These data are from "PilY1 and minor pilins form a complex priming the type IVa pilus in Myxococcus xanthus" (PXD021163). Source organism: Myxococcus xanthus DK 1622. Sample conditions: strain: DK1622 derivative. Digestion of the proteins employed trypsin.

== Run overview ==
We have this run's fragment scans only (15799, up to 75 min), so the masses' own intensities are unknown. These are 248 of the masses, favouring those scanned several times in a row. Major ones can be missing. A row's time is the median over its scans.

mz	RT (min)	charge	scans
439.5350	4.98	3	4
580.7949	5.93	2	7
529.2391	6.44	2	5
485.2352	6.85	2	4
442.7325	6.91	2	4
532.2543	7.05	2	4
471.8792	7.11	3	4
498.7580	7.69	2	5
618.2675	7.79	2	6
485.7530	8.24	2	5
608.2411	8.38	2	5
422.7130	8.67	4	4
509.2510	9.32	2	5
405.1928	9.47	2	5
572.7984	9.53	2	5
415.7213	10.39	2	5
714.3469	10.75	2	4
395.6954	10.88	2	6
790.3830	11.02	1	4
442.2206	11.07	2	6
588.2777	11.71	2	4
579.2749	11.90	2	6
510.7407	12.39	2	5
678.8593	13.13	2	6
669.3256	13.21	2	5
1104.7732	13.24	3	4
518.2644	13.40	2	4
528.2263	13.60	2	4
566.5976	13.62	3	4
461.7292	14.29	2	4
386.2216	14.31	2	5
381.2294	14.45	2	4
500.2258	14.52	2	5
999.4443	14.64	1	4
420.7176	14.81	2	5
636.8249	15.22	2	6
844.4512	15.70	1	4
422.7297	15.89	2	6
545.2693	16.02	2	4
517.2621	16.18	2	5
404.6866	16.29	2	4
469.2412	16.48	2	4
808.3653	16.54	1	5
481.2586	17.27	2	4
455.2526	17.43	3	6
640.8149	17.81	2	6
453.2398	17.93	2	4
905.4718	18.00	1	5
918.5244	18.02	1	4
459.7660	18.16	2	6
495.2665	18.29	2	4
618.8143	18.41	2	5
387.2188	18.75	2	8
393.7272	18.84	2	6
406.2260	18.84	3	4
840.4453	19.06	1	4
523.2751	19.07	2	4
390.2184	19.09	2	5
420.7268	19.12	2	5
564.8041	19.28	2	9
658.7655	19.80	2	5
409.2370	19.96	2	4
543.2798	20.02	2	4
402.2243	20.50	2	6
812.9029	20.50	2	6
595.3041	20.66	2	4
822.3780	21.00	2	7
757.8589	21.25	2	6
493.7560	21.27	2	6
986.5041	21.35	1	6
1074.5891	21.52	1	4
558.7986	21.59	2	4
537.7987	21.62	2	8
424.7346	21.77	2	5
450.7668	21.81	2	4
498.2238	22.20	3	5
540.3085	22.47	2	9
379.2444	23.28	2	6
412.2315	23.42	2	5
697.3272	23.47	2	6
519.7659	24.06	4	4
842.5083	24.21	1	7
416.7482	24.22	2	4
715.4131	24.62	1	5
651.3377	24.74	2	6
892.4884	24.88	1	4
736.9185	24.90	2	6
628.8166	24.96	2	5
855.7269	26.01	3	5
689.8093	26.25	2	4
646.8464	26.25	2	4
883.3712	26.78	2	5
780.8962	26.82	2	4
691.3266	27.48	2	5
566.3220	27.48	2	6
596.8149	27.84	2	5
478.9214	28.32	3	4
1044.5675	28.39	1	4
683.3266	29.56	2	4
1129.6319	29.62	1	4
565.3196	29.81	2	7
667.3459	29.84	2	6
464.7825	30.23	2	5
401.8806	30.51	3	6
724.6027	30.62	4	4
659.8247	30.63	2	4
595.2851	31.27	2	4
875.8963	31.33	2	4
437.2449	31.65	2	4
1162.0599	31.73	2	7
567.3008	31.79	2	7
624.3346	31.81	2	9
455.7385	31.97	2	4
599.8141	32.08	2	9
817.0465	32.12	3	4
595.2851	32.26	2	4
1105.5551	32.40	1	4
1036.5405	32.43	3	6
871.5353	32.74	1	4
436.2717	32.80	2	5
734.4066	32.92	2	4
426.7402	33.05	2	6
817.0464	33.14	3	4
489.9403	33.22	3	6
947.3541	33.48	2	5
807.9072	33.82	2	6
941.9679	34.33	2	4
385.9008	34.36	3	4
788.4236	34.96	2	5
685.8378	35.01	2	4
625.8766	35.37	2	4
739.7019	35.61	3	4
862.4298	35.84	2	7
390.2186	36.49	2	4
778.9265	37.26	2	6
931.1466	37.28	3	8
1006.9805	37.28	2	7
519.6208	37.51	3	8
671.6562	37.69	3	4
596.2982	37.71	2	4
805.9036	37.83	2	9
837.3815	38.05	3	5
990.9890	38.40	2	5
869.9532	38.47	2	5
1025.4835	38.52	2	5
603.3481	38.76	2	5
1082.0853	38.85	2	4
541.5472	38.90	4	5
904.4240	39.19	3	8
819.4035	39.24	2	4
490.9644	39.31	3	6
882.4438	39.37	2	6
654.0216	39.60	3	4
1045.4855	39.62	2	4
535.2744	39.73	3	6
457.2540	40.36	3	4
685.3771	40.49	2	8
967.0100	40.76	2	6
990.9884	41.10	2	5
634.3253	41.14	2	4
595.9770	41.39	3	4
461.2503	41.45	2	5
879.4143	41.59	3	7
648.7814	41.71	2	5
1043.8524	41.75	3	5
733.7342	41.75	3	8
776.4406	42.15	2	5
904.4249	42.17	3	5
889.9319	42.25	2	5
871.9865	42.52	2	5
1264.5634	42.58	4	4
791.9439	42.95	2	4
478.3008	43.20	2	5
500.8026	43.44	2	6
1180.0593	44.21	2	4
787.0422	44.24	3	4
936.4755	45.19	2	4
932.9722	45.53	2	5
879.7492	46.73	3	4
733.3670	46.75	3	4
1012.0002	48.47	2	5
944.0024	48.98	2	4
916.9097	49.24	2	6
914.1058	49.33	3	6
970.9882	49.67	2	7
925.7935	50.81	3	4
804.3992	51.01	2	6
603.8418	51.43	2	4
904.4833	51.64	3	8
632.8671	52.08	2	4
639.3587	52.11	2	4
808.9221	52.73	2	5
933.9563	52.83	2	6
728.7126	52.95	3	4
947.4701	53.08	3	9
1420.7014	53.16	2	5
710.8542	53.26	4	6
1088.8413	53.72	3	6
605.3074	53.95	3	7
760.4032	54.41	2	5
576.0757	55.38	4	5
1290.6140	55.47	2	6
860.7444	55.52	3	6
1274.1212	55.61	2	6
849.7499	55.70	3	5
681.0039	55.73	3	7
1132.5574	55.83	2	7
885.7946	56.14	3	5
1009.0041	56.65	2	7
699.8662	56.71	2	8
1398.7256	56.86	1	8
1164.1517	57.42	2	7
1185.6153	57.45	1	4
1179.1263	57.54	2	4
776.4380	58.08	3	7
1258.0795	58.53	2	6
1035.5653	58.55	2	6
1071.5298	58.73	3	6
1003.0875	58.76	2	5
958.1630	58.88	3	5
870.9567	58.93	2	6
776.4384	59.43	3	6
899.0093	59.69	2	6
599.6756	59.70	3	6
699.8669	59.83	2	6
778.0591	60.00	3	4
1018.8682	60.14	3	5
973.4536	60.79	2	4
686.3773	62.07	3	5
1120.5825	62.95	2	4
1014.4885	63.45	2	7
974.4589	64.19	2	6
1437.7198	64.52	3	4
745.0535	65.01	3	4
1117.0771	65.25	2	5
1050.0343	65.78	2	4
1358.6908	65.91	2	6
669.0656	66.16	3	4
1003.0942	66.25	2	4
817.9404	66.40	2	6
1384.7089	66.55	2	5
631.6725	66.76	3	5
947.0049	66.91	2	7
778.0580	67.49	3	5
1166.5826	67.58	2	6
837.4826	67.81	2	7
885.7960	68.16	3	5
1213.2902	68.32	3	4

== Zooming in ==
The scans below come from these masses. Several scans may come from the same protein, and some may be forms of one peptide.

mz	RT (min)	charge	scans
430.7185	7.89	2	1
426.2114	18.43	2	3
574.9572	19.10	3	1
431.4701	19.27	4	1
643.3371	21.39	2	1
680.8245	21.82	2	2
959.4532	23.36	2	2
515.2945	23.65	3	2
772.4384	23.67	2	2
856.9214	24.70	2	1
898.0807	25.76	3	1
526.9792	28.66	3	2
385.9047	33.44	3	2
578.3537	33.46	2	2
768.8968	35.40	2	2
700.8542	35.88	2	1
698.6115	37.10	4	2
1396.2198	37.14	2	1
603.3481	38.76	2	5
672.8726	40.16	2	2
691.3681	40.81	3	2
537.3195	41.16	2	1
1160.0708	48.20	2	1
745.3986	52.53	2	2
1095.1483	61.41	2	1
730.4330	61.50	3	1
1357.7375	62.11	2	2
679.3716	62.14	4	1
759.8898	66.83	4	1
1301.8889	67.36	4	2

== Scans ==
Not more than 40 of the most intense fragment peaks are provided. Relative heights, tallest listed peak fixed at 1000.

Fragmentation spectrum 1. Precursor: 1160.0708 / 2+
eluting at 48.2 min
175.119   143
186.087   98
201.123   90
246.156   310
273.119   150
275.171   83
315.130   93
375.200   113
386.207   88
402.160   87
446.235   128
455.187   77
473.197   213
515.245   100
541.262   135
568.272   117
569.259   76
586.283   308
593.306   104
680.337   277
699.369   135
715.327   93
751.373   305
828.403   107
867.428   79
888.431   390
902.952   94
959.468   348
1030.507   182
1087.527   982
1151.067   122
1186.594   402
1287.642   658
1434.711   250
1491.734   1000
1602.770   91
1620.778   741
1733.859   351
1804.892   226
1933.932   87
Suggested sequence: LSGQEALEGFTVGAAHASFAEAR (99%)
Protein: Lipoprotein (MXAN_0659, Q1DEJ6)
Identified fragments:
m/z 1491.734: y15
m/z 1087.527: y11
m/z 1620.778: y16
m/z 1287.642: y13
m/z 1186.594: y12
m/z 888.431: y8
m/z 1733.859: y17
m/z 959.468: y9
m/z 246.156: y2
m/z 586.283: b6
m/z 751.373: y7
m/z 680.337: y6
m/z 1434.711: y14
m/z 1804.892: y18
m/z 1030.507: y10
m/z 273.119: int. SGQ
m/z 175.119: y1
m/z 699.369: b7
m/z 446.235: y4
m/z 1151.067: p-H2O++
m/z 568.272: b6-H2O
m/z 375.200: y3
m/z 828.403: b8
m/z 593.306: y5
m/z 515.245: b5
m/z 186.087: int. GQ
m/z 902.952: y18++
m/z 315.130: int. GQE
m/z 1602.770: y16-H2O
m/z 201.123: b2
m/z 386.207: b4
m/z 402.160: int. SGQE
m/z 1933.932: y19
m/z 867.428: y17++
m/z 569.259: b6-NH3

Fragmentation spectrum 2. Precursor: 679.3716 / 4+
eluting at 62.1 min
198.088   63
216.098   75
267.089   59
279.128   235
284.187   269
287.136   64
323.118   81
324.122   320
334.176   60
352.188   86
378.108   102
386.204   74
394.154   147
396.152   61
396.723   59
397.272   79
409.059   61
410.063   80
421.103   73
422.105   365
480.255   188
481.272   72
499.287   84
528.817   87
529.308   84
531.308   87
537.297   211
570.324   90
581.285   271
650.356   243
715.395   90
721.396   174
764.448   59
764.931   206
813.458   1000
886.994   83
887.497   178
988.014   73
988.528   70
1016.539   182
Suggested sequence: ASGAVLALGSDFPVERPNVLAGLYAAR (99%)
Protein: Lipoprotein (MXAN_0659, Q1DEJ6)
Identified fragments:
m/z 813.458: y15++
m/z 650.356: y6
m/z 764.931: y14++
m/z 480.255: y4
m/z 1016.539: y19++
m/z 721.396: y7
m/z 570.324: b7
m/z 715.395: y13++
m/z 499.287: b6
m/z 886.994: y16++
m/z 216.098: b3
m/z 386.204: b5
m/z 988.014: y18++
m/z 481.272: b6-H2O
m/z 988.528: b20-H2O++
m/z 287.136: b4
m/z 198.088: b3-H2O
m/z 334.176: int. GLY

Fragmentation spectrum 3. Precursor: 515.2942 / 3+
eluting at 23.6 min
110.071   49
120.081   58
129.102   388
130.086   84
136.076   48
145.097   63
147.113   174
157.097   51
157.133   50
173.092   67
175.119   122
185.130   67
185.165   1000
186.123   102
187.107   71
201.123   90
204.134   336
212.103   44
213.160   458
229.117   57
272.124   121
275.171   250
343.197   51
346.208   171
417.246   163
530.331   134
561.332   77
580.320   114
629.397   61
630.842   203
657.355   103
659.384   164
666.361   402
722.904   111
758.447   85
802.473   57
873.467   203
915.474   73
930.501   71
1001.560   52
Suggested sequence: VLATGTKDEVLAAAGK (99%)
Protein: Lipoprotein (MXAN_0659, Q1DEJ6)
Identified fragments:
m/z 185.165: a2
m/z 213.160: b2
m/z 666.361: y14++
m/z 129.102: y1-H2O
m/z 204.134: y2
m/z 275.171: y3
m/z 630.842: y13++
m/z 873.467: y9
m/z 147.113: y1
m/z 346.208: y4
m/z 417.246: y5
m/z 530.331: y6
m/z 580.320: y12++
m/z 722.904: y15++
m/z 657.355: y14-H2O++
m/z 186.123: y2-H2O
m/z 201.123: int. EV-CO
m/z 758.447: y8
m/z 130.086: y1-NH3
m/z 915.474: b9
m/z 187.107: y2-NH3
m/z 173.092: int. AT
m/z 185.130: int. LA
m/z 145.097: int. AT-CO
m/z 629.397: y7
m/z 229.117: int. EV
m/z 1001.560: y10
m/z 343.197: int. LATG
m/z 157.133: int. LA-CO

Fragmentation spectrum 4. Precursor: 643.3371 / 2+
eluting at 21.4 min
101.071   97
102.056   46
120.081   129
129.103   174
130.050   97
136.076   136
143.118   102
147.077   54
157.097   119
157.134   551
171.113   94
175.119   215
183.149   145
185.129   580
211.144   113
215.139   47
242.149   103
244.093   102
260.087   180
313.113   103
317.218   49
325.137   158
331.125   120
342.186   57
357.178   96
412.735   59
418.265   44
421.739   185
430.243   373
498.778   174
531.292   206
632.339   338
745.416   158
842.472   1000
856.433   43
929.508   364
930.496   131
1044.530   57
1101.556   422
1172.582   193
Suggested sequence: IAGDSPLTTPGTR (90%)
Protein: Lipoprotein (MXAN_2200, Q1DAA1)
Identified fragments:
m/z 842.472: y8
m/z 185.129: b2
m/z 157.134: a2
m/z 1101.556: y11
m/z 430.243: y4
m/z 929.508: y9
m/z 632.339: y6
m/z 175.119: y1
m/z 531.292: y5
m/z 1172.582: y12
m/z 421.739: y8++
m/z 260.087: int. GDS
m/z 745.416: y7
m/z 183.149: int. PL-CO
m/z 331.125: int. AGDS
m/z 211.144: int. PL
m/z 242.149: b3
m/z 244.093: int. AGD
m/z 357.178: b4
m/z 412.735: y8-H2O++
m/z 1044.530: y10
m/z 215.139: int. LT
m/z 856.433: b9

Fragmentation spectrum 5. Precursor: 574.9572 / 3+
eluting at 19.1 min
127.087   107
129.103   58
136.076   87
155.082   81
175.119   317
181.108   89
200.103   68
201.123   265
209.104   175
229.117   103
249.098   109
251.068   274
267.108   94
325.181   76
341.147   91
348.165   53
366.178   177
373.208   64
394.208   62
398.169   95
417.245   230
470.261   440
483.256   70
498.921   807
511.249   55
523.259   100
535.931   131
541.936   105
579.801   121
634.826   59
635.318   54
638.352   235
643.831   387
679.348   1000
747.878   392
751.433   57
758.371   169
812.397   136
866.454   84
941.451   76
Suggested sequence: VEHAQIMRPEDIER (99%)
Protein: Lipoprotein (MXAN_0659, Q1DEJ6)
Identified fragments:
m/z 679.348: y11++
m/z 498.921: y12+++
m/z 747.878: y12++
m/z 643.831: y10++
m/z 175.119: y1
m/z 201.123: a2
m/z 417.245: y3
m/z 366.178: b3
m/z 209.104: int. HA
m/z 758.371: y6
m/z 812.397: y13++
m/z 579.801: y9++
m/z 249.098: int. EH-H2O
m/z 541.936: y13+++
m/z 229.117: b2
m/z 523.259: y8++
m/z 267.108: int. EH
m/z 181.108: int. HA-CO
m/z 483.256: b8++
m/z 200.103: int. AQ
m/z 634.826: y10-H2O++
m/z 635.318: y10-NH3++
m/z 348.165: b3-H2O

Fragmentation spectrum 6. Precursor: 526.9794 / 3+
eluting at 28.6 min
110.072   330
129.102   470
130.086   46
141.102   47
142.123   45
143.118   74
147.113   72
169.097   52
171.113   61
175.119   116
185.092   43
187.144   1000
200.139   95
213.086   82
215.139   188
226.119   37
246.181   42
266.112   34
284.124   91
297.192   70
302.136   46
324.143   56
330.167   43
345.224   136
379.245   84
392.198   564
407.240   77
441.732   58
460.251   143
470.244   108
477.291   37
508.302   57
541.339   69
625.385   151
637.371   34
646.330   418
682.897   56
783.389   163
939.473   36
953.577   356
Suggested sequence: TLDPAKPQVQALAVK (90%)
Protein: Lipoprotein (MXAN_0659, Q1DEJ6)
Identified fragments:
m/z 187.144: a2
m/z 129.102: y1-H2O
m/z 953.577: y9
m/z 215.139: b2
m/z 625.385: y12++
m/z 284.124: int. DPA
m/z 147.113: y1
m/z 297.192: int. PAK
m/z 541.339: y10++
m/z 682.897: y13++
m/z 130.086: y1-NH3
m/z 330.167: b3
m/z 246.181: y2
m/z 477.291: y9++
m/z 637.371: int. PQVQAL

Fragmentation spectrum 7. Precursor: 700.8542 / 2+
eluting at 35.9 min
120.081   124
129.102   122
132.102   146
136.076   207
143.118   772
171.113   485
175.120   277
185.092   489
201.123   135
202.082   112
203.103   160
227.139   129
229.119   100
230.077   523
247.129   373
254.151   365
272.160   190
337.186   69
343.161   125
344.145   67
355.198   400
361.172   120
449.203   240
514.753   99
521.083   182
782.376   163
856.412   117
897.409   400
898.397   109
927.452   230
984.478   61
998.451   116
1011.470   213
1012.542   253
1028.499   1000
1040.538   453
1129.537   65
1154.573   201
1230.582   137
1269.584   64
Suggested sequence: GLTTPDRDAINDL (99%)
Protein: Lipoprotein (MXAN_4653, Q1D3F4)
Identified fragments:
m/z 1028.499: y9
m/z 143.118: a2
m/z 230.077: int. ND
m/z 185.092: int. TT-H2O
m/z 171.113: b2
m/z 1040.538: b10
m/z 355.198: b4-H2O
m/z 247.129: y2
m/z 254.151: b3-H2O
m/z 1012.542: a10
m/z 927.452: b9
m/z 1011.470: y9-NH3
m/z 1154.573: b11
m/z 272.160: b3
m/z 203.103: int. TT
m/z 132.102: y1
m/z 1230.582: y11
m/z 343.161: y3-H2O
m/z 361.172: y3
m/z 856.412: b8
m/z 202.082: int. ND-CO
m/z 229.119: y2-H2O
m/z 514.753: y9++
m/z 344.145: y3-NH3
m/z 1129.537: y10

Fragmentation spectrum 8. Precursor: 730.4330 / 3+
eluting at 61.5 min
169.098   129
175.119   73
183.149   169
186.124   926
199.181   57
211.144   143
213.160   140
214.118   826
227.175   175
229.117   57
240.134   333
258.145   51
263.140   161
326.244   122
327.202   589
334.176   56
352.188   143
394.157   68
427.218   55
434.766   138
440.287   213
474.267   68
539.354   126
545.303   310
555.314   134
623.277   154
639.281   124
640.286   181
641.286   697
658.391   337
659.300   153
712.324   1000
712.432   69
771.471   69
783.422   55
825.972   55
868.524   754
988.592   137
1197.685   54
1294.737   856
Suggested sequence: NVILVVEKPSELPLIAEVAR (99%)
Protein: Biosynthetic arginine decarboxylase (speA, Q1D8R4)
Identified fragments:
m/z 186.124: a2
m/z 1294.737: y12
m/z 214.118: b2
m/z 868.524: y8
m/z 327.202: b3
m/z 658.391: y6
m/z 240.134: int. EK-H2O
m/z 545.303: y5
m/z 440.287: b4
m/z 227.175: int. IL
m/z 183.149: int. LP-CO
m/z 211.144: int. LP
m/z 213.160: int. VI
m/z 434.766: y8++
m/z 988.592: y18++
m/z 539.354: b5
m/z 326.244: int. VIL
m/z 175.119: y1
m/z 771.471: y7
m/z 474.267: y4
m/z 199.181: int. IL-CO
m/z 229.117: int. VE
m/z 427.218: int. PSEL
m/z 825.972: y15++
m/z 1197.685: y11
m/z 258.145: int. EK

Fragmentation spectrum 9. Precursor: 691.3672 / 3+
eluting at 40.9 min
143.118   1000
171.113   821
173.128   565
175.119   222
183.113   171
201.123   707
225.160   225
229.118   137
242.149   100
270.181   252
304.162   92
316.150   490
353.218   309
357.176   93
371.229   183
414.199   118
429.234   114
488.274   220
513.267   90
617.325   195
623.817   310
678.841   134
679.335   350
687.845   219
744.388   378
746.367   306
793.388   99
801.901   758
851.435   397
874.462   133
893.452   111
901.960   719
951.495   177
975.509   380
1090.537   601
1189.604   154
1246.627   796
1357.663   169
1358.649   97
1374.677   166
Suggested sequence: GLVTVDLQGVDTKEEALER (99%)
Protein: Lipoprotein (MXAN_0659, Q1DEJ6)
Identified fragments:
m/z 143.118: a2
m/z 171.113: b2
m/z 1246.627: y11
m/z 801.901: y14++
m/z 901.960: y16++
m/z 201.123: int. VT
m/z 1090.537: y9
m/z 173.128: int. VT-CO
m/z 316.150: int. TVD
m/z 851.435: y15++
m/z 975.509: y8
m/z 744.388: y13++
m/z 679.335: y12-NH3++
m/z 623.817: y11++
m/z 353.218: b4-H2O
m/z 746.367: y6
m/z 270.181: b3
m/z 175.119: y1
m/z 687.845: y12++
m/z 617.325: y5
m/z 371.229: b4
m/z 951.495: y17++
m/z 183.113: int. VT-H2O
m/z 1357.663: y12-NH3
m/z 1374.677: y12
m/z 1189.604: y10
m/z 229.118: int. DL
m/z 678.841: y12-H2O++
m/z 874.462: y7
m/z 414.199: int. DLQG
m/z 429.234: int. TVDL
m/z 893.452: y16-NH3++
m/z 242.149: int. LQ
m/z 793.388: y14-NH3++
m/z 357.176: int. DLQ
m/z 304.162: y2

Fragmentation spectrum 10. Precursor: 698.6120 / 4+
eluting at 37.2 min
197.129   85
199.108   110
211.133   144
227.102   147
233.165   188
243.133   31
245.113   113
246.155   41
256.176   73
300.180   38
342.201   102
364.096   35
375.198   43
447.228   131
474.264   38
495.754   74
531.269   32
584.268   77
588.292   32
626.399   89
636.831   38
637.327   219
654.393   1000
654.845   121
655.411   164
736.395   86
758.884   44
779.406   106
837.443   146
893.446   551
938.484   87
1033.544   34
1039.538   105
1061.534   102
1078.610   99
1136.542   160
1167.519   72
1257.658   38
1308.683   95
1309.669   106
Suggested sequence: RVPPVDDNPAPVPEPTATTTVYVAER (99%)
Protein: Lipoprotein (MXAN_0659, Q1DEJ6)
Identified fragments:
m/z 893.446: b8
m/z 637.327: y5
m/z 227.102: int. PE
m/z 837.443: y7
m/z 447.228: b8++
m/z 654.845: y12++
m/z 199.108: int. PT
m/z 779.406: b7
m/z 1309.669: y25-NH3++
m/z 1039.538: y9
m/z 1061.534: b10
m/z 1308.683: y12
m/z 938.484: y8
m/z 736.395: y6
m/z 197.129: int. VP
m/z 495.754: b9++
m/z 256.176: b2
m/z 758.884: y14-H2O++
m/z 375.198: y3
m/z 1257.658: b12
m/z 474.264: y4
m/z 1033.544: a10
m/z 531.269: b10++

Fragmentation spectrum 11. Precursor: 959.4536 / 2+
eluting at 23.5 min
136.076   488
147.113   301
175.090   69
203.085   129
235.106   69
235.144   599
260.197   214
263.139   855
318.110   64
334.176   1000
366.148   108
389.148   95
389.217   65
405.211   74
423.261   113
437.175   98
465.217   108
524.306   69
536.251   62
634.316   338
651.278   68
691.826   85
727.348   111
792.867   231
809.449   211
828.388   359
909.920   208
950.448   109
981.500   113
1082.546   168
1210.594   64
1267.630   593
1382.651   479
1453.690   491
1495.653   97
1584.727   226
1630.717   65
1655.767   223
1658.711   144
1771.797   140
Suggested sequence: VYAMADGQTGDRETYLK (99%)
Protein: Lipoprotein (MXAN_0659, Q1DEJ6)
Identified fragments:
m/z 334.176: b3
m/z 263.139: b2
m/z 235.144: a2
m/z 1267.630: y11
m/z 1453.690: y13
m/z 136.076: immonium Y
m/z 1382.651: y12
m/z 828.388: y15++
m/z 634.316: y11++
m/z 147.113: y1
m/z 792.867: y14++
m/z 1584.727: y14
m/z 1655.767: y15
m/z 260.197: y2
m/z 809.449: y6
m/z 909.920: y16++
m/z 1082.546: y9
m/z 1658.711: b15
m/z 1771.797: b16
m/z 203.085: int. AM
m/z 423.261: y3
m/z 981.500: y8
m/z 727.348: y13++
m/z 950.448: p-H2O++
m/z 465.217: b4
m/z 366.148: int. YAM
m/z 1495.653: b14
m/z 389.148: int. AMAD
m/z 691.826: y12++
m/z 524.306: y4
m/z 235.106: int. YA
m/z 175.090: int. AM-CO
m/z 651.278: b6
m/z 1630.717: a15
m/z 318.110: int. MAD
m/z 1210.594: y10
m/z 536.251: b5

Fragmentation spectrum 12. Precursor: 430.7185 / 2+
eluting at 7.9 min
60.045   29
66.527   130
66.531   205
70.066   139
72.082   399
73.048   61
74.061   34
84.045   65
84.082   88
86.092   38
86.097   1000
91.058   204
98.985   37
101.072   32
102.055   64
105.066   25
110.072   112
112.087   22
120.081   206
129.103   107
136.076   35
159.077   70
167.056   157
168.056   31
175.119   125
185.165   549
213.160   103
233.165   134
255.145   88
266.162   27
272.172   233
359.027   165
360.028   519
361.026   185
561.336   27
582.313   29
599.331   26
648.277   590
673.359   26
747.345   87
Suggested sequence: LVSC(+57.02)EPR (95%)
Protein: RibD domain protein (MXAN_4511, Q1D3U3)
Identified fragments:
m/z 86.097: immonium L/I
m/z 648.277: y5
m/z 185.165: a2
m/z 72.082: immonium V
m/z 272.172: y2
m/z 70.066: immonium P
m/z 175.119: y1
m/z 213.160: b2
m/z 255.145: y2-NH3
m/z 747.345: y6
m/z 84.045: immonium E-H2O
m/z 102.055: immonium E
m/z 60.045: immonium S
m/z 112.087: immonium R-NH3

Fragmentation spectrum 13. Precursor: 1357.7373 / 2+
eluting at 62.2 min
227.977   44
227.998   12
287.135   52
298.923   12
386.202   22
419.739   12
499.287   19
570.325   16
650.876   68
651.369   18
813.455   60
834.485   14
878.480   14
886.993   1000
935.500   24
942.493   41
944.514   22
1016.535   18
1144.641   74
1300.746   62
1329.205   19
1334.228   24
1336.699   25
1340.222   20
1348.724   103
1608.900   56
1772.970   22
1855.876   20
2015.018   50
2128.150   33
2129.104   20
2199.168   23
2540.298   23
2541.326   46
Same neutral mass as scan 2, at another charge and at about the same time. Recurring here: that scan's b4, b5, b6, b7, y15++, y16++ and y19++.
Suggested sequence: ASGAVLALGSDFPVERPNVLAGLYAAR (90%)
Protein: Lipoprotein (MXAN_0659, Q1DEJ6)
Identified fragments:
m/z 886.993: y16++
m/z 1348.724: p-H2O++
m/z 1144.641: y11
m/z 1300.746: y12
m/z 813.455: y15++
m/z 1608.900: y15-NH3
m/z 287.135: b4
m/z 2015.018: y19-NH3
m/z 942.493: b11
m/z 935.500: y17-H2O++
m/z 2199.168: y21-NH3
m/z 1772.970: y16
m/z 386.202: b5
m/z 944.514: y17++
m/z 499.287: b6
m/z 1016.535: y19++
m/z 570.325: b7
m/z 878.480: y16-NH3++
m/z 834.485: y8

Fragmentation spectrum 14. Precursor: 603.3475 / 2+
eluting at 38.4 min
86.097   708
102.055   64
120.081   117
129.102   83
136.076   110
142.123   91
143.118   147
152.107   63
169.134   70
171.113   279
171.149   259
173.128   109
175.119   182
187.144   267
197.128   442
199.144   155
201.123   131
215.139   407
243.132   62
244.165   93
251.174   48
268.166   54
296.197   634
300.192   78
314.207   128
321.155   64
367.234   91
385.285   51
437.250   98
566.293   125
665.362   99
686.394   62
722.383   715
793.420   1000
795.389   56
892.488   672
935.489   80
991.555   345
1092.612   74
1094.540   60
Suggested sequence: LTVVAGVEVYR (99%)
Protein: Lipoprotein (MXAN_0659, Q1DEJ6)
Identified fragments:
m/z 793.420: y7
m/z 722.383: y6
m/z 86.097: immonium L/I
m/z 892.488: y8
m/z 296.197: b3-H2O
m/z 197.128: b2-H2O
m/z 215.139: b2
m/z 991.555: y9
m/z 171.113: int. VA
m/z 187.144: a2
m/z 171.149: int. VV-CO
m/z 175.119: y1
m/z 199.144: int. VV
m/z 143.118: int. VA-CO
m/z 201.123: int. TV
m/z 314.207: b3
m/z 566.293: y4
m/z 136.076: immonium Y
m/z 173.128: int. TV-CO
m/z 665.362: y5
m/z 437.250: y3
m/z 300.192: int. TVV
m/z 1092.612: y10
m/z 102.055: immonium E
m/z 321.155: y2-NH3

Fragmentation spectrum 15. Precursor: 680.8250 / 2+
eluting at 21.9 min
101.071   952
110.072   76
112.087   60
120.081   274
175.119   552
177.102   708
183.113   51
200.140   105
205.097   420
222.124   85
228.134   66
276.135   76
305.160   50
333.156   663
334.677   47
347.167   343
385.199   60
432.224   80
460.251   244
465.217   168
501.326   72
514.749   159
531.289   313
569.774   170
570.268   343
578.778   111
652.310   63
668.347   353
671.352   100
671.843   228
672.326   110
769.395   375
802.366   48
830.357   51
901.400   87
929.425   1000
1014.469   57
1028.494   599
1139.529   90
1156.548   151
Suggested sequence: GFQVC(+57.02)THAIGDR (99%)
Protein: Lipoprotein (MXAN_0659, Q1DEJ6)
Identified fragments:
m/z 929.425: y8
m/z 101.071: immonium Q
m/z 177.102: a2
m/z 333.156: b3
m/z 1028.494: y9
m/z 175.119: y1
m/z 205.097: b2
m/z 769.395: y7
m/z 668.347: y6
m/z 570.268: y10-NH3++
m/z 347.167: y3
m/z 531.289: y5
m/z 120.081: immonium F
m/z 460.251: y4
m/z 569.774: y10-H2O++
m/z 465.217: y8++
m/z 514.749: y9++
m/z 1156.548: y10
m/z 578.778: y10++
m/z 200.140: int. QV-CO
m/z 1139.529: y10-NH3
m/z 901.400: b8
m/z 432.224: b4
m/z 276.135: int. FQ
m/z 110.072: immonium H
m/z 228.134: int. QV
m/z 652.310: y11++
m/z 385.199: y7++
m/z 112.087: immonium R-NH3
m/z 830.357: b7
m/z 305.160: a3
m/z 802.366: a7
m/z 334.677: y6++

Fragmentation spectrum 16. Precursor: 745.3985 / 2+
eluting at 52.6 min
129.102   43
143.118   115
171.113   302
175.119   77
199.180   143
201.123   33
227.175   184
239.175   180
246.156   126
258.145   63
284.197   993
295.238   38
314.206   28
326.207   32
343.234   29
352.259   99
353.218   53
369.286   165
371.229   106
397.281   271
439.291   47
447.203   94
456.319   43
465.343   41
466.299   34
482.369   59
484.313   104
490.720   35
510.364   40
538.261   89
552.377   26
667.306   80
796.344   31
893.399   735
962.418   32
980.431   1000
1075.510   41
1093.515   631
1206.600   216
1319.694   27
Suggested sequence: GLLLLSPEEYEAR (99%)
Protein: Lipoprotein (MXAN_0659, Q1DEJ6)
Identified fragments:
m/z 980.431: y8
m/z 284.197: b3
m/z 893.399: y7
m/z 1093.515: y9
m/z 171.113: b2
m/z 397.281: b4
m/z 1206.600: y10
m/z 227.175: int. LL
m/z 369.286: a4
m/z 199.180: int. LL-CO
m/z 246.156: y2
m/z 143.118: a2
m/z 447.203: y7++
m/z 538.261: y4
m/z 667.306: y5
m/z 175.119: y1
m/z 482.369: a5
m/z 1075.510: y9-H2O
m/z 510.364: b5
m/z 490.720: y8++
m/z 201.123: int. LS
m/z 962.418: y8-H2O
m/z 796.344: y6
m/z 314.206: int. LLS
m/z 1319.694: y11

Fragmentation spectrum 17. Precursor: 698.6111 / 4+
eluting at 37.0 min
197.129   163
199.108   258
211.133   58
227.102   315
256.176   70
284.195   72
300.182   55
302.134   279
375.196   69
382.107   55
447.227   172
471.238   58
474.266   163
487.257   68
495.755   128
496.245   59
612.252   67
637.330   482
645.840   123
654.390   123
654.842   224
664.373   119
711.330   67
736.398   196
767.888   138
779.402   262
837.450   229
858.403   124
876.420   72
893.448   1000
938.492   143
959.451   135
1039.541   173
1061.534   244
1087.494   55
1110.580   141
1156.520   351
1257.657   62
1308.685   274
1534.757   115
The same precursor as scan 10 and at about the same time. The peaks in common include scan 10's y4, y5, y6, y7, y8, y9, y12 and y12++.
Suggested sequence: RVPPVDDNPAPVPEPTATTTVYVAER (99%)
Protein: Lipoprotein (MXAN_0659, Q1DEJ6)
Identified fragments:
m/z 893.448: b8
m/z 637.330: y5
m/z 227.102: int. PE
m/z 1308.685: y12
m/z 779.402: b7
m/z 199.108: int. PT
m/z 1061.534: b10
m/z 837.450: y7
m/z 654.842: y12++
m/z 736.398: y6
m/z 1039.541: y9
m/z 447.227: b8++
m/z 197.129: int. VP
m/z 474.266: y4
m/z 938.492: y8
m/z 1110.580: y10
m/z 767.888: y14++
m/z 495.755: b9++
m/z 645.840: y12-H2O++
m/z 664.373: b6
m/z 1534.757: y14
m/z 876.420: b8-NH3
m/z 256.176: b2
m/z 375.196: y3
m/z 1257.657: b12

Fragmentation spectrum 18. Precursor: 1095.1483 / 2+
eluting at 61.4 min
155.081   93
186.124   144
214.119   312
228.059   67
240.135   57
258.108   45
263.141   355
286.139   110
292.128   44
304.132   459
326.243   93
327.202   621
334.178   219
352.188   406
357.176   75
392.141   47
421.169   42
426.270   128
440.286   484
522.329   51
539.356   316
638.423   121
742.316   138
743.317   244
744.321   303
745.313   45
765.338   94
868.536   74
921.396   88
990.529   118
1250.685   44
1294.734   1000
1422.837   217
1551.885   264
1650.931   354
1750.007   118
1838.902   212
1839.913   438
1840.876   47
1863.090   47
Same neutral mass as scan 8, at another charge and at about the same time. Recurring here: scan 8's b2, b3, b4, b5 and y12.
Suggested sequence: NVILVVEKPSELPLIAEVAR (90%)
Protein: Biosynthetic arginine decarboxylase (speA, Q1D8R4)
Identified fragments:
m/z 1294.734: y12
m/z 327.202: b3
m/z 440.286: b4
m/z 1650.931: y15
m/z 539.356: b5
m/z 214.119: b2
m/z 1551.885: y14
m/z 1422.837: y13
m/z 186.124: a2
m/z 638.423: b6
m/z 1750.007: y16
m/z 326.243: int. VIL
m/z 522.329: b5-NH3
m/z 1863.090: y17

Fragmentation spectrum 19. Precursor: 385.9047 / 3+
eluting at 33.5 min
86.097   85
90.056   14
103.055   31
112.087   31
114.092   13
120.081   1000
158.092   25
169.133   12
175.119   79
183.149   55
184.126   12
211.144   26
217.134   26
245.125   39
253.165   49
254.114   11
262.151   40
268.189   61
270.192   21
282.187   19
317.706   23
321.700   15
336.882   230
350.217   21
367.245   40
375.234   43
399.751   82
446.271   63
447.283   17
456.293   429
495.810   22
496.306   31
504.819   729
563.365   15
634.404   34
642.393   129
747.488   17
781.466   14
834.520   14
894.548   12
Suggested sequence: FPLRPVALSR (99%)
Protein: Lipoprotein (MXAN_0659, Q1DEJ6)
Identified fragments:
m/z 120.081: immonium F
m/z 504.819: y9++
m/z 456.293: y8++
m/z 336.882: y9+++
m/z 642.393: y6
m/z 86.097: immonium L/I
m/z 399.751: y7++
m/z 175.119: y1
m/z 446.271: y4
m/z 183.149: int. PL-CO
m/z 375.234: y3
m/z 367.245: int. PLR
m/z 262.151: y2
m/z 245.125: b2
m/z 634.404: int. PLRPVA
m/z 112.087: immonium R-NH3
m/z 496.306: b4-H2O
m/z 217.134: a2
m/z 211.144: int. PL
m/z 158.092: y1-NH3
m/z 495.810: y9-H2O++
m/z 270.192: int. LR
m/z 447.283: y8-H2O++
m/z 321.700: y6++
m/z 563.365: int. PLRPV
m/z 781.466: b7
m/z 894.548: b8

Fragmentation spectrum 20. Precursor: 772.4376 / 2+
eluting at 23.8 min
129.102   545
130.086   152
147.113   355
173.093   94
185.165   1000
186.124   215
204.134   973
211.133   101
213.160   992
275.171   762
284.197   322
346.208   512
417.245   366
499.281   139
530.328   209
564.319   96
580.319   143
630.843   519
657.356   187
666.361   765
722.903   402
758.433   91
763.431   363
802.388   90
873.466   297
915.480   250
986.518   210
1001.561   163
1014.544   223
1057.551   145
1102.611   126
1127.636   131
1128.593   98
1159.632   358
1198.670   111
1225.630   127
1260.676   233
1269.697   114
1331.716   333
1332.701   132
Same neutral mass as scan 3, in a different charge state and at about the same time. Shared peaks include that scan's y6, y8, y9, y10, y12++, y13++, y14++ and y15++.
Suggested sequence: VLATGTKDEVLAAAGK (99%)
Protein: Lipoprotein (MXAN_0659, Q1DEJ6)
Identified fragments:
m/z 185.165: a2
m/z 213.160: b2
m/z 204.134: y2
m/z 666.361: y14++
m/z 275.171: y3
m/z 129.102: y1-H2O
m/z 630.843: y13++
m/z 346.208: y4
m/z 722.903: y15++
m/z 417.245: y5
m/z 763.431: p-H2O++
m/z 1159.632: y12
m/z 147.113: y1
m/z 1331.716: y14
m/z 284.197: b3
m/z 873.466: y9
m/z 915.480: b9
m/z 1260.676: y13
m/z 1014.544: b10
m/z 186.124: y2-H2O
m/z 530.328: y6
m/z 657.356: y14-H2O++
m/z 1001.561: y10
m/z 130.086: y1-NH3
m/z 580.319: y12++
m/z 1127.636: b11
m/z 1102.611: y11
m/z 1269.697: b13
m/z 1198.670: b12
m/z 564.319: b11++
m/z 173.093: int. AT
m/z 758.433: y8

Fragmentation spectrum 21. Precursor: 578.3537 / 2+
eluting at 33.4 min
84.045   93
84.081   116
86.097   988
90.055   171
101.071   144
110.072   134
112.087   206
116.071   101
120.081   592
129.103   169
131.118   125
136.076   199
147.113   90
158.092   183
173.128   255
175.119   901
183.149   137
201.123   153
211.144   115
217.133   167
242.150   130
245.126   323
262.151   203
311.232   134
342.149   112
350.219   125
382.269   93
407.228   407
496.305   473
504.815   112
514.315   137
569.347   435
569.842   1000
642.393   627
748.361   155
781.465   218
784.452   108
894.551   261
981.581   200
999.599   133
Same neutral mass as scan 19, in a different charge state and at about the same time. The peaks in common include scan 19's b2, b7, b8, y1, y2, y6 and y9++.
Suggested sequence: FPLRPVALSR (99%)
Protein: Lipoprotein (MXAN_0659, Q1DEJ6)
Identified fragments:
m/z 569.842: p-NH3++
m/z 86.097: immonium L/I
m/z 175.119: y1
m/z 642.393: y6
m/z 120.081: immonium F
m/z 496.305: b4-H2O
m/z 569.347: p-H2O++
m/z 245.126: b2
m/z 894.551: b8
m/z 173.128: int. LS-CO
m/z 781.465: b7
m/z 112.087: immonium R-NH3
m/z 262.151: y2
m/z 981.581: b9
m/z 158.092: y1-NH3
m/z 217.133: a2
m/z 201.123: int. LS
m/z 183.149: int. PL-CO
m/z 514.315: b4
m/z 211.144: int. PL
m/z 504.815: y9++

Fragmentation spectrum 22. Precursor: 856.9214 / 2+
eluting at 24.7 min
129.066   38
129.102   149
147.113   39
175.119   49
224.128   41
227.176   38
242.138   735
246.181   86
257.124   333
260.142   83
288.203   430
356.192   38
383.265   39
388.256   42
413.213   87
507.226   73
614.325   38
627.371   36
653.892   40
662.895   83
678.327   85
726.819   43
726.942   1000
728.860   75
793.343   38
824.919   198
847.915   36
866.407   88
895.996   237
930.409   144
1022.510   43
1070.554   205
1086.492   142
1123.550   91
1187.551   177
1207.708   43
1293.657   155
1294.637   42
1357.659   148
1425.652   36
Suggested sequence: GAQVGLTGVHDAGM(+15.99)DLR (99%)
Protein: Lipoprotein (MXAN_0659, Q1DEJ6)
Identified fragments:
m/z 288.203: y2
m/z 257.124: b3
m/z 824.919: p-CH4SO++
m/z 1187.551: y11
m/z 1293.657: y13-CH4SO
m/z 1357.659: y13
m/z 930.409: y8
m/z 1086.492: y10
m/z 1123.550: y11-CH4SO
m/z 866.407: y8-CH4SO
m/z 413.213: b5
m/z 678.327: y6
m/z 728.860: y14++
m/z 175.119: y1
m/z 614.325: y6-CH4SO
m/z 793.343: y7
m/z 129.066: b2
m/z 356.192: b4
m/z 847.915: p-H2O++
m/z 1425.652: b15

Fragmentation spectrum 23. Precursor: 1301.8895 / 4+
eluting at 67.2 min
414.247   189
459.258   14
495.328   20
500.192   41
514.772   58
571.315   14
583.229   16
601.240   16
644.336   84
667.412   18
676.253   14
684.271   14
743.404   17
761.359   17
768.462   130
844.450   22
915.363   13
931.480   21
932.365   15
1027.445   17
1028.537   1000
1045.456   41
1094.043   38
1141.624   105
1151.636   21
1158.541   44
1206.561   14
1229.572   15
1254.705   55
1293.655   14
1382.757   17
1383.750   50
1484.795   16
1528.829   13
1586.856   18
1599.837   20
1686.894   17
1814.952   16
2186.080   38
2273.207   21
Suggested sequence: no confident match

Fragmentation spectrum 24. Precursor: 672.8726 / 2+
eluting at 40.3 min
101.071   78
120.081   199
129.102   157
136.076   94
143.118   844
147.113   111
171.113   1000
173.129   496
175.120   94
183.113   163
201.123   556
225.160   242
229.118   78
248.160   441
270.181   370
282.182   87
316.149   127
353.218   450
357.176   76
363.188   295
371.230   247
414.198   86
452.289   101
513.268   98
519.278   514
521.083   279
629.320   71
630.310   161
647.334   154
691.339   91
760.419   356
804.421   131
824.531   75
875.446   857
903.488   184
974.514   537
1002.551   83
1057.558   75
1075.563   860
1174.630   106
Compared with scan 9, this peptide measures about 727.35 Da lighter. Shared peaks include that scan's b2, b3 and b4. Moved by the same mass: that scan's y7 to 147.113 (y1 here), y8 to 248.160 (y2 here), y9 to 363.188 (y3 here), y11 to 519.278 (y5 here), y12 to 647.334 (y6 here).
Suggested sequence: GLVTVDLQGVDTK (99%)
Protein: Lipoprotein (MXAN_0659, Q1DEJ6)
Identified fragments:
m/z 171.113: b2
m/z 1075.563: y10
m/z 875.446: y8
m/z 143.118: a2
m/z 201.123: int. VT
m/z 974.514: y9
m/z 519.278: y5
m/z 173.129: int. VT-CO
m/z 353.218: b4-H2O
m/z 248.160: y2
m/z 270.181: b3
m/z 760.419: y7
m/z 363.188: y3
m/z 371.230: b4
m/z 183.113: int. VT-H2O
m/z 630.310: y6-NH3
m/z 129.102: y1-H2O
m/z 647.334: y6
m/z 316.149: int. TVD
m/z 147.113: y1
m/z 1174.630: y11
m/z 452.289: b5-H2O
m/z 414.198: int. DLQG
m/z 229.118: int. DL
m/z 101.071: immonium Q
m/z 357.176: int. DLQ
m/z 1057.558: y10-H2O
m/z 629.320: y6-H2O

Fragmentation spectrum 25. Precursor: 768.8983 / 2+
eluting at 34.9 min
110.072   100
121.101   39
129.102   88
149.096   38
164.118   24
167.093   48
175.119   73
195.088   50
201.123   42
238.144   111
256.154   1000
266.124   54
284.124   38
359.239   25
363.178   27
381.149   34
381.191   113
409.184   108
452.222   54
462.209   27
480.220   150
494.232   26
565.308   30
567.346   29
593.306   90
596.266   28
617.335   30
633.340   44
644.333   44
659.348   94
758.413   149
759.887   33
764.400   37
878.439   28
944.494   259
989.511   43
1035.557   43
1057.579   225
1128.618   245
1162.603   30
Suggested sequence: VDGHALWVNGEALR (99%)
Protein: Lipoprotein (MXAN_0659, Q1DEJ6)
Identified fragments:
m/z 944.494: y8
m/z 1128.618: y10
m/z 1057.579: y9
m/z 480.220: b5
m/z 758.413: y7
m/z 381.191: b7-H2O++
m/z 409.184: b4
m/z 110.072: immonium H
m/z 659.348: y6
m/z 593.306: b6
m/z 175.119: y1
m/z 452.222: a5
m/z 266.124: int. GHA
m/z 195.088: int. GH
m/z 167.093: int. GH-CO
m/z 633.340: y11++
m/z 381.149: int. DGHA
m/z 759.887: p-H2O++
m/z 565.308: a6
m/z 462.209: b5-H2O
m/z 359.239: y3

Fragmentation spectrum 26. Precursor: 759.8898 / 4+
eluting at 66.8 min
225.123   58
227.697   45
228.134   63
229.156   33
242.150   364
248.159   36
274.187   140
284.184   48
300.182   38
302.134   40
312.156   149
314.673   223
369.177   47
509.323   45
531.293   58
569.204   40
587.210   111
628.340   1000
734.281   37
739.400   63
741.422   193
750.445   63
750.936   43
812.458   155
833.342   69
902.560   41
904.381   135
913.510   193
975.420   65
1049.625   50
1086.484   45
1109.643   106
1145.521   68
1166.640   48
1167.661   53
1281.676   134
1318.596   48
Suggested sequence: LQPGMDADFVALSVDPVDGPVTALPGAEVR (90%)
Protein: Lipoprotein (MXAN_0659, Q1DEJ6)
Identified fragments:
m/z 628.340: y6
m/z 242.150: b2
m/z 314.673: y6++
m/z 913.510: y9
m/z 741.422: y7
m/z 812.458: y8
m/z 312.156: int. VDP
m/z 274.187: y2
m/z 1281.676: y13
m/z 587.210: int. PGMDAD
m/z 1109.643: y11
m/z 1145.521: b11
m/z 975.420: b9
m/z 739.400: y15++
m/z 531.293: y5
m/z 225.123: b2-NH3
m/z 1166.640: y12
m/z 369.177: int. PVDG
m/z 302.134: int. SVD

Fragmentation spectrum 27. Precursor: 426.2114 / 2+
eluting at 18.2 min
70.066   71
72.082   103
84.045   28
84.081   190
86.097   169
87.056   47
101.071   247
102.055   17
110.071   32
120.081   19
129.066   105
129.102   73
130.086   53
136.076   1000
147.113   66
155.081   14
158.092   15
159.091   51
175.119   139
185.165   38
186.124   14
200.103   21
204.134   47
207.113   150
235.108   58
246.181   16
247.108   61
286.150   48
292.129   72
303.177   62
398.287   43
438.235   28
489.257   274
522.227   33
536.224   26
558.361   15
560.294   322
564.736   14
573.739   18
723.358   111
Suggested sequence: GAYAWQR (99%)
Protein: Lipoprotein (MXAN_0659, Q1DEJ6)
Identified fragments:
m/z 136.076: immonium Y
m/z 560.294: y4
m/z 489.257: y3
m/z 101.071: a2
m/z 207.113: int. AY-CO
m/z 175.119: y1
m/z 723.358: y5
m/z 129.066: b2
m/z 292.129: b3
m/z 303.177: y2
m/z 235.108: int. AY
m/z 159.091: immonium W
m/z 286.150: y2-NH3
m/z 84.045: immonium Q-NH3
m/z 158.092: y1-NH3

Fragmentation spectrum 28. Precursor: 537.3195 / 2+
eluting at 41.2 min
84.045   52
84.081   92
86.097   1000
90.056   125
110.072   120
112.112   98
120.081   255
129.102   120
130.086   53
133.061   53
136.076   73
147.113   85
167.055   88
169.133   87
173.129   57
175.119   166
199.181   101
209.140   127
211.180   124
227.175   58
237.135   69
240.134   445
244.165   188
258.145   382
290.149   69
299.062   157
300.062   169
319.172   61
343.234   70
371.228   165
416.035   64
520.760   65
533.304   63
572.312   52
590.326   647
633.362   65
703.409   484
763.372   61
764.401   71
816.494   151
Suggested sequence: GSLLIGTLGSR (99%)
Protein: Dehydrogenase, glucose/sorbosone family (MXAN_6745, Q1CXL1)
Identified fragments:
m/z 86.097: immonium L/I
m/z 590.326: y6
m/z 703.409: y7
m/z 240.134: b3-H2O
m/z 258.145: b3
m/z 175.119: y1
m/z 371.228: b4
m/z 816.494: y8
m/z 199.181: int. LL-CO
m/z 343.234: a4
m/z 533.304: y5
m/z 319.172: y3
m/z 227.175: int. LL
m/z 572.312: y6-H2O

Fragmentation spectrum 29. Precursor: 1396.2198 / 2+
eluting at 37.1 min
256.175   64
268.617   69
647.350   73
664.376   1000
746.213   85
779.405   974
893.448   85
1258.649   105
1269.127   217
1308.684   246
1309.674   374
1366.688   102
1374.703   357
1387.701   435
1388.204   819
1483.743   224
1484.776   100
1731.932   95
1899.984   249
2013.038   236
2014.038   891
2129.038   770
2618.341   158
The same neutral mass as scan 10, at another charge and at about the same time. Shared peaks include scan 10's b2, b7, b8 and y12.
Suggested sequence: RVPPVDDNPAPVPEPTATTTVYVAER (60%) / none of these (40%)
Protein: Lipoprotein (MXAN_0659, Q1DEJ6), if the peptide is right
Identified fragments:
m/z 664.376: b6
m/z 779.405: b7
m/z 1388.204: p-NH3++ 13C
m/z 1387.701: p-NH3++
m/z 1309.674: y25-NH3++
m/z 1308.684: y12
m/z 2013.038: y19
m/z 1483.743: b14
m/z 2618.341: y25-NH3
m/z 893.448: b8
m/z 647.350: b6-NH3
m/z 256.175: b2

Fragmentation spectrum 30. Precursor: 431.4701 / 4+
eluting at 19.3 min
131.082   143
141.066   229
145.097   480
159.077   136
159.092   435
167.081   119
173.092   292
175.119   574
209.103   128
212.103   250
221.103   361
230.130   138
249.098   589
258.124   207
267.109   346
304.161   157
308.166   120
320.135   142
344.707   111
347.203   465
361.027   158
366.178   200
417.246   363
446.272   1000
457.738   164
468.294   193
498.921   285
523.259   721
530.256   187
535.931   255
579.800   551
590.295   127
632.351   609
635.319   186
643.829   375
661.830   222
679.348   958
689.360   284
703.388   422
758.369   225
Same neutral mass as scan 5, at another charge and at about the same time. Recurring here: that scan's y1, y3, y6, y8++, y9++, y10++, y11++ and y12+++.
Suggested sequence: VEHAQIMRPEDIER (99%)
Protein: Lipoprotein (MXAN_0659, Q1DEJ6)
Identified fragments:
m/z 679.348: y11++
m/z 523.259: y8++
m/z 175.119: y1
m/z 579.800: y9++
m/z 643.829: y10++
m/z 417.246: y3
m/z 498.921: y12+++
m/z 758.369: y6
m/z 258.124: y4-NH3++
m/z 366.178: b3
m/z 635.319: y10-NH3++
m/z 457.738: y7++
m/z 304.161: y2

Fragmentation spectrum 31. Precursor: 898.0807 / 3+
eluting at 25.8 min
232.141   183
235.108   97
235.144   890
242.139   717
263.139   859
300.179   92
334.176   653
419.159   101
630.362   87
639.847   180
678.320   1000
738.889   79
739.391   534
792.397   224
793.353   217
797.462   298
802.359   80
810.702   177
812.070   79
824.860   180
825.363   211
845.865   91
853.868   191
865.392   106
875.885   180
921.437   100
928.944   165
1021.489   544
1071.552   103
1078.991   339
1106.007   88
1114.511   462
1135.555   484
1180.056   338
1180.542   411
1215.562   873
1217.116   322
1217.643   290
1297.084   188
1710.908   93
Against scan 11, this peptide measures about 774.33 Da heavier. Shared peaks include that scan's b2 and b3. Moved by the same mass, divided by the ion's charge: scan 11's y1 to 921.437 (y8 here), y11++ to 1021.489 (y18++ here), y12++ to 1078.991 (y19++ here), y13++ to 1114.511 (y20++ here), y14++ to 1180.056 (y21++ here).
Suggested sequence: VYAMADGQTGDRETYLKDGPYEGR (99%)
Protein: Lipoprotein (MXAN_0659, Q1DEJ6)
Identified fragments:
m/z 678.320: y6
m/z 235.144: a2
m/z 1215.562: y22++
m/z 263.139: b2
m/z 334.176: b3
m/z 1021.489: y18++
m/z 1114.511: y20++
m/z 1180.542: y10-NH3
m/z 1078.991: y19++
m/z 1180.056: y21++
m/z 792.397: y13++
m/z 793.353: y7
m/z 1297.084: y23++
m/z 232.141: y2
m/z 810.702: y22+++
m/z 928.944: y16++
m/z 921.437: y8
m/z 235.108: int. YA
m/z 1106.007: y20-NH3++

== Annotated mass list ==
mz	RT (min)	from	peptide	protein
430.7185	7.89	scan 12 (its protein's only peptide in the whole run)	LVSC(+57.02)EPR	RibD domain protein (Q1D3U3) (rests on one peptide)
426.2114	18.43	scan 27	GAYAWQR	Lipoprotein (Q1DEJ6)
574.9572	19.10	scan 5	VEHAQIMRPEDIER	Lipoprotein (Q1DEJ6)
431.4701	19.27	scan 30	VEHAQIMRPEDIER	Lipoprotein (Q1DEJ6)
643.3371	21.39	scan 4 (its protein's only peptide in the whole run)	IAGDSPLTTPGTR	Lipoprotein (Q1DAA1) (rests on one peptide)
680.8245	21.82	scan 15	GFQVC(+57.02)THAIGDR	Lipoprotein (Q1DEJ6)
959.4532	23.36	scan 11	VYAMADGQTGDRETYLK	Lipoprotein (Q1DEJ6)
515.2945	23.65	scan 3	VLATGTKDEVLAAAGK	Lipoprotein (Q1DEJ6)
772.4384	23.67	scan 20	VLATGTKDEVLAAAGK	Lipoprotein (Q1DEJ6)
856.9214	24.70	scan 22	GAQVGLTGVHDAGM(+15.99)DLR	Lipoprotein (Q1DEJ6)
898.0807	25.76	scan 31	VYAMADGQTGDRETYLKDGPYEGR	Lipoprotein (Q1DEJ6)
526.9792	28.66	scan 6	TLDPAKPQVQALAVK	Lipoprotein (Q1DEJ6)
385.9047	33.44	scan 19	FPLRPVALSR	Lipoprotein (Q1DEJ6)
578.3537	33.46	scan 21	FPLRPVALSR	Lipoprotein (Q1DEJ6)
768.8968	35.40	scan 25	VDGHALWVNGEALR	Lipoprotein (Q1DEJ6)
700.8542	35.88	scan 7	GLTTPDRDAINDL	Lipoprotein (Q1D3F4)
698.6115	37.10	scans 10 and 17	RVPPVDDNPAPVPEPTATTTVYVAER	Lipoprotein (Q1DEJ6)
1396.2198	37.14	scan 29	RVPPVDDNPAPVPEPTATTTVYVAER (uncertain)	Lipoprotein (Q1DEJ6), if the peptide is right
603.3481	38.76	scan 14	LTVVAGVEVYR	Lipoprotein (Q1DEJ6)
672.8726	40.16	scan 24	GLVTVDLQGVDTK	Lipoprotein (Q1DEJ6)
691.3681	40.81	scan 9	GLVTVDLQGVDTKEEALER	Lipoprotein (Q1DEJ6)
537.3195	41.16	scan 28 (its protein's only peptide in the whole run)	GSLLIGTLGSR	Dehydrogenase, glucose/sorbosone family (Q1CXL1) (rests on one peptide)
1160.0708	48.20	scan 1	LSGQEALEGFTVGAAHASFAEAR	Lipoprotein (Q1DEJ6)
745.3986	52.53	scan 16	GLLLLSPEEYEAR	Lipoprotein (Q1DEJ6)
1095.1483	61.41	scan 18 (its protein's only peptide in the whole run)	NVILVVEKPSELPLIAEVAR	speA (rests on one peptide)
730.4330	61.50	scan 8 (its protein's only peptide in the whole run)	NVILVVEKPSELPLIAEVAR	speA (rests on one peptide)
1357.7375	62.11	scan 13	ASGAVLALGSDFPVERPNVLAGLYAAR	Lipoprotein (Q1DEJ6)
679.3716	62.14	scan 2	ASGAVLALGSDFPVERPNVLAGLYAAR	Lipoprotein (Q1DEJ6)
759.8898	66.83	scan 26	LQPGMDADFVALSVDPVDGPVTALPGAEVR	Lipoprotein (Q1DEJ6)
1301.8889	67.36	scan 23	no label	-

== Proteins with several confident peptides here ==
- Scans 1, 2, 3, 5, 6, 9, 10, 11, 13, 14, 15, 16, 17, 19, 20, 21, 22, 24, 25, 26, 27, 30 and 31: 18 peptides of Lipoprotein (MXAN_0659, Q1DEJ6). These scans cover residues 53-78, 81-95, 99-114, 143-161, 200-223, 282-298, 316-339, 373-385, 393-404, 430-443, 476-482, 485-511, 530-552 and 556-596 of its 600 residues. Scan 29 may belong here too.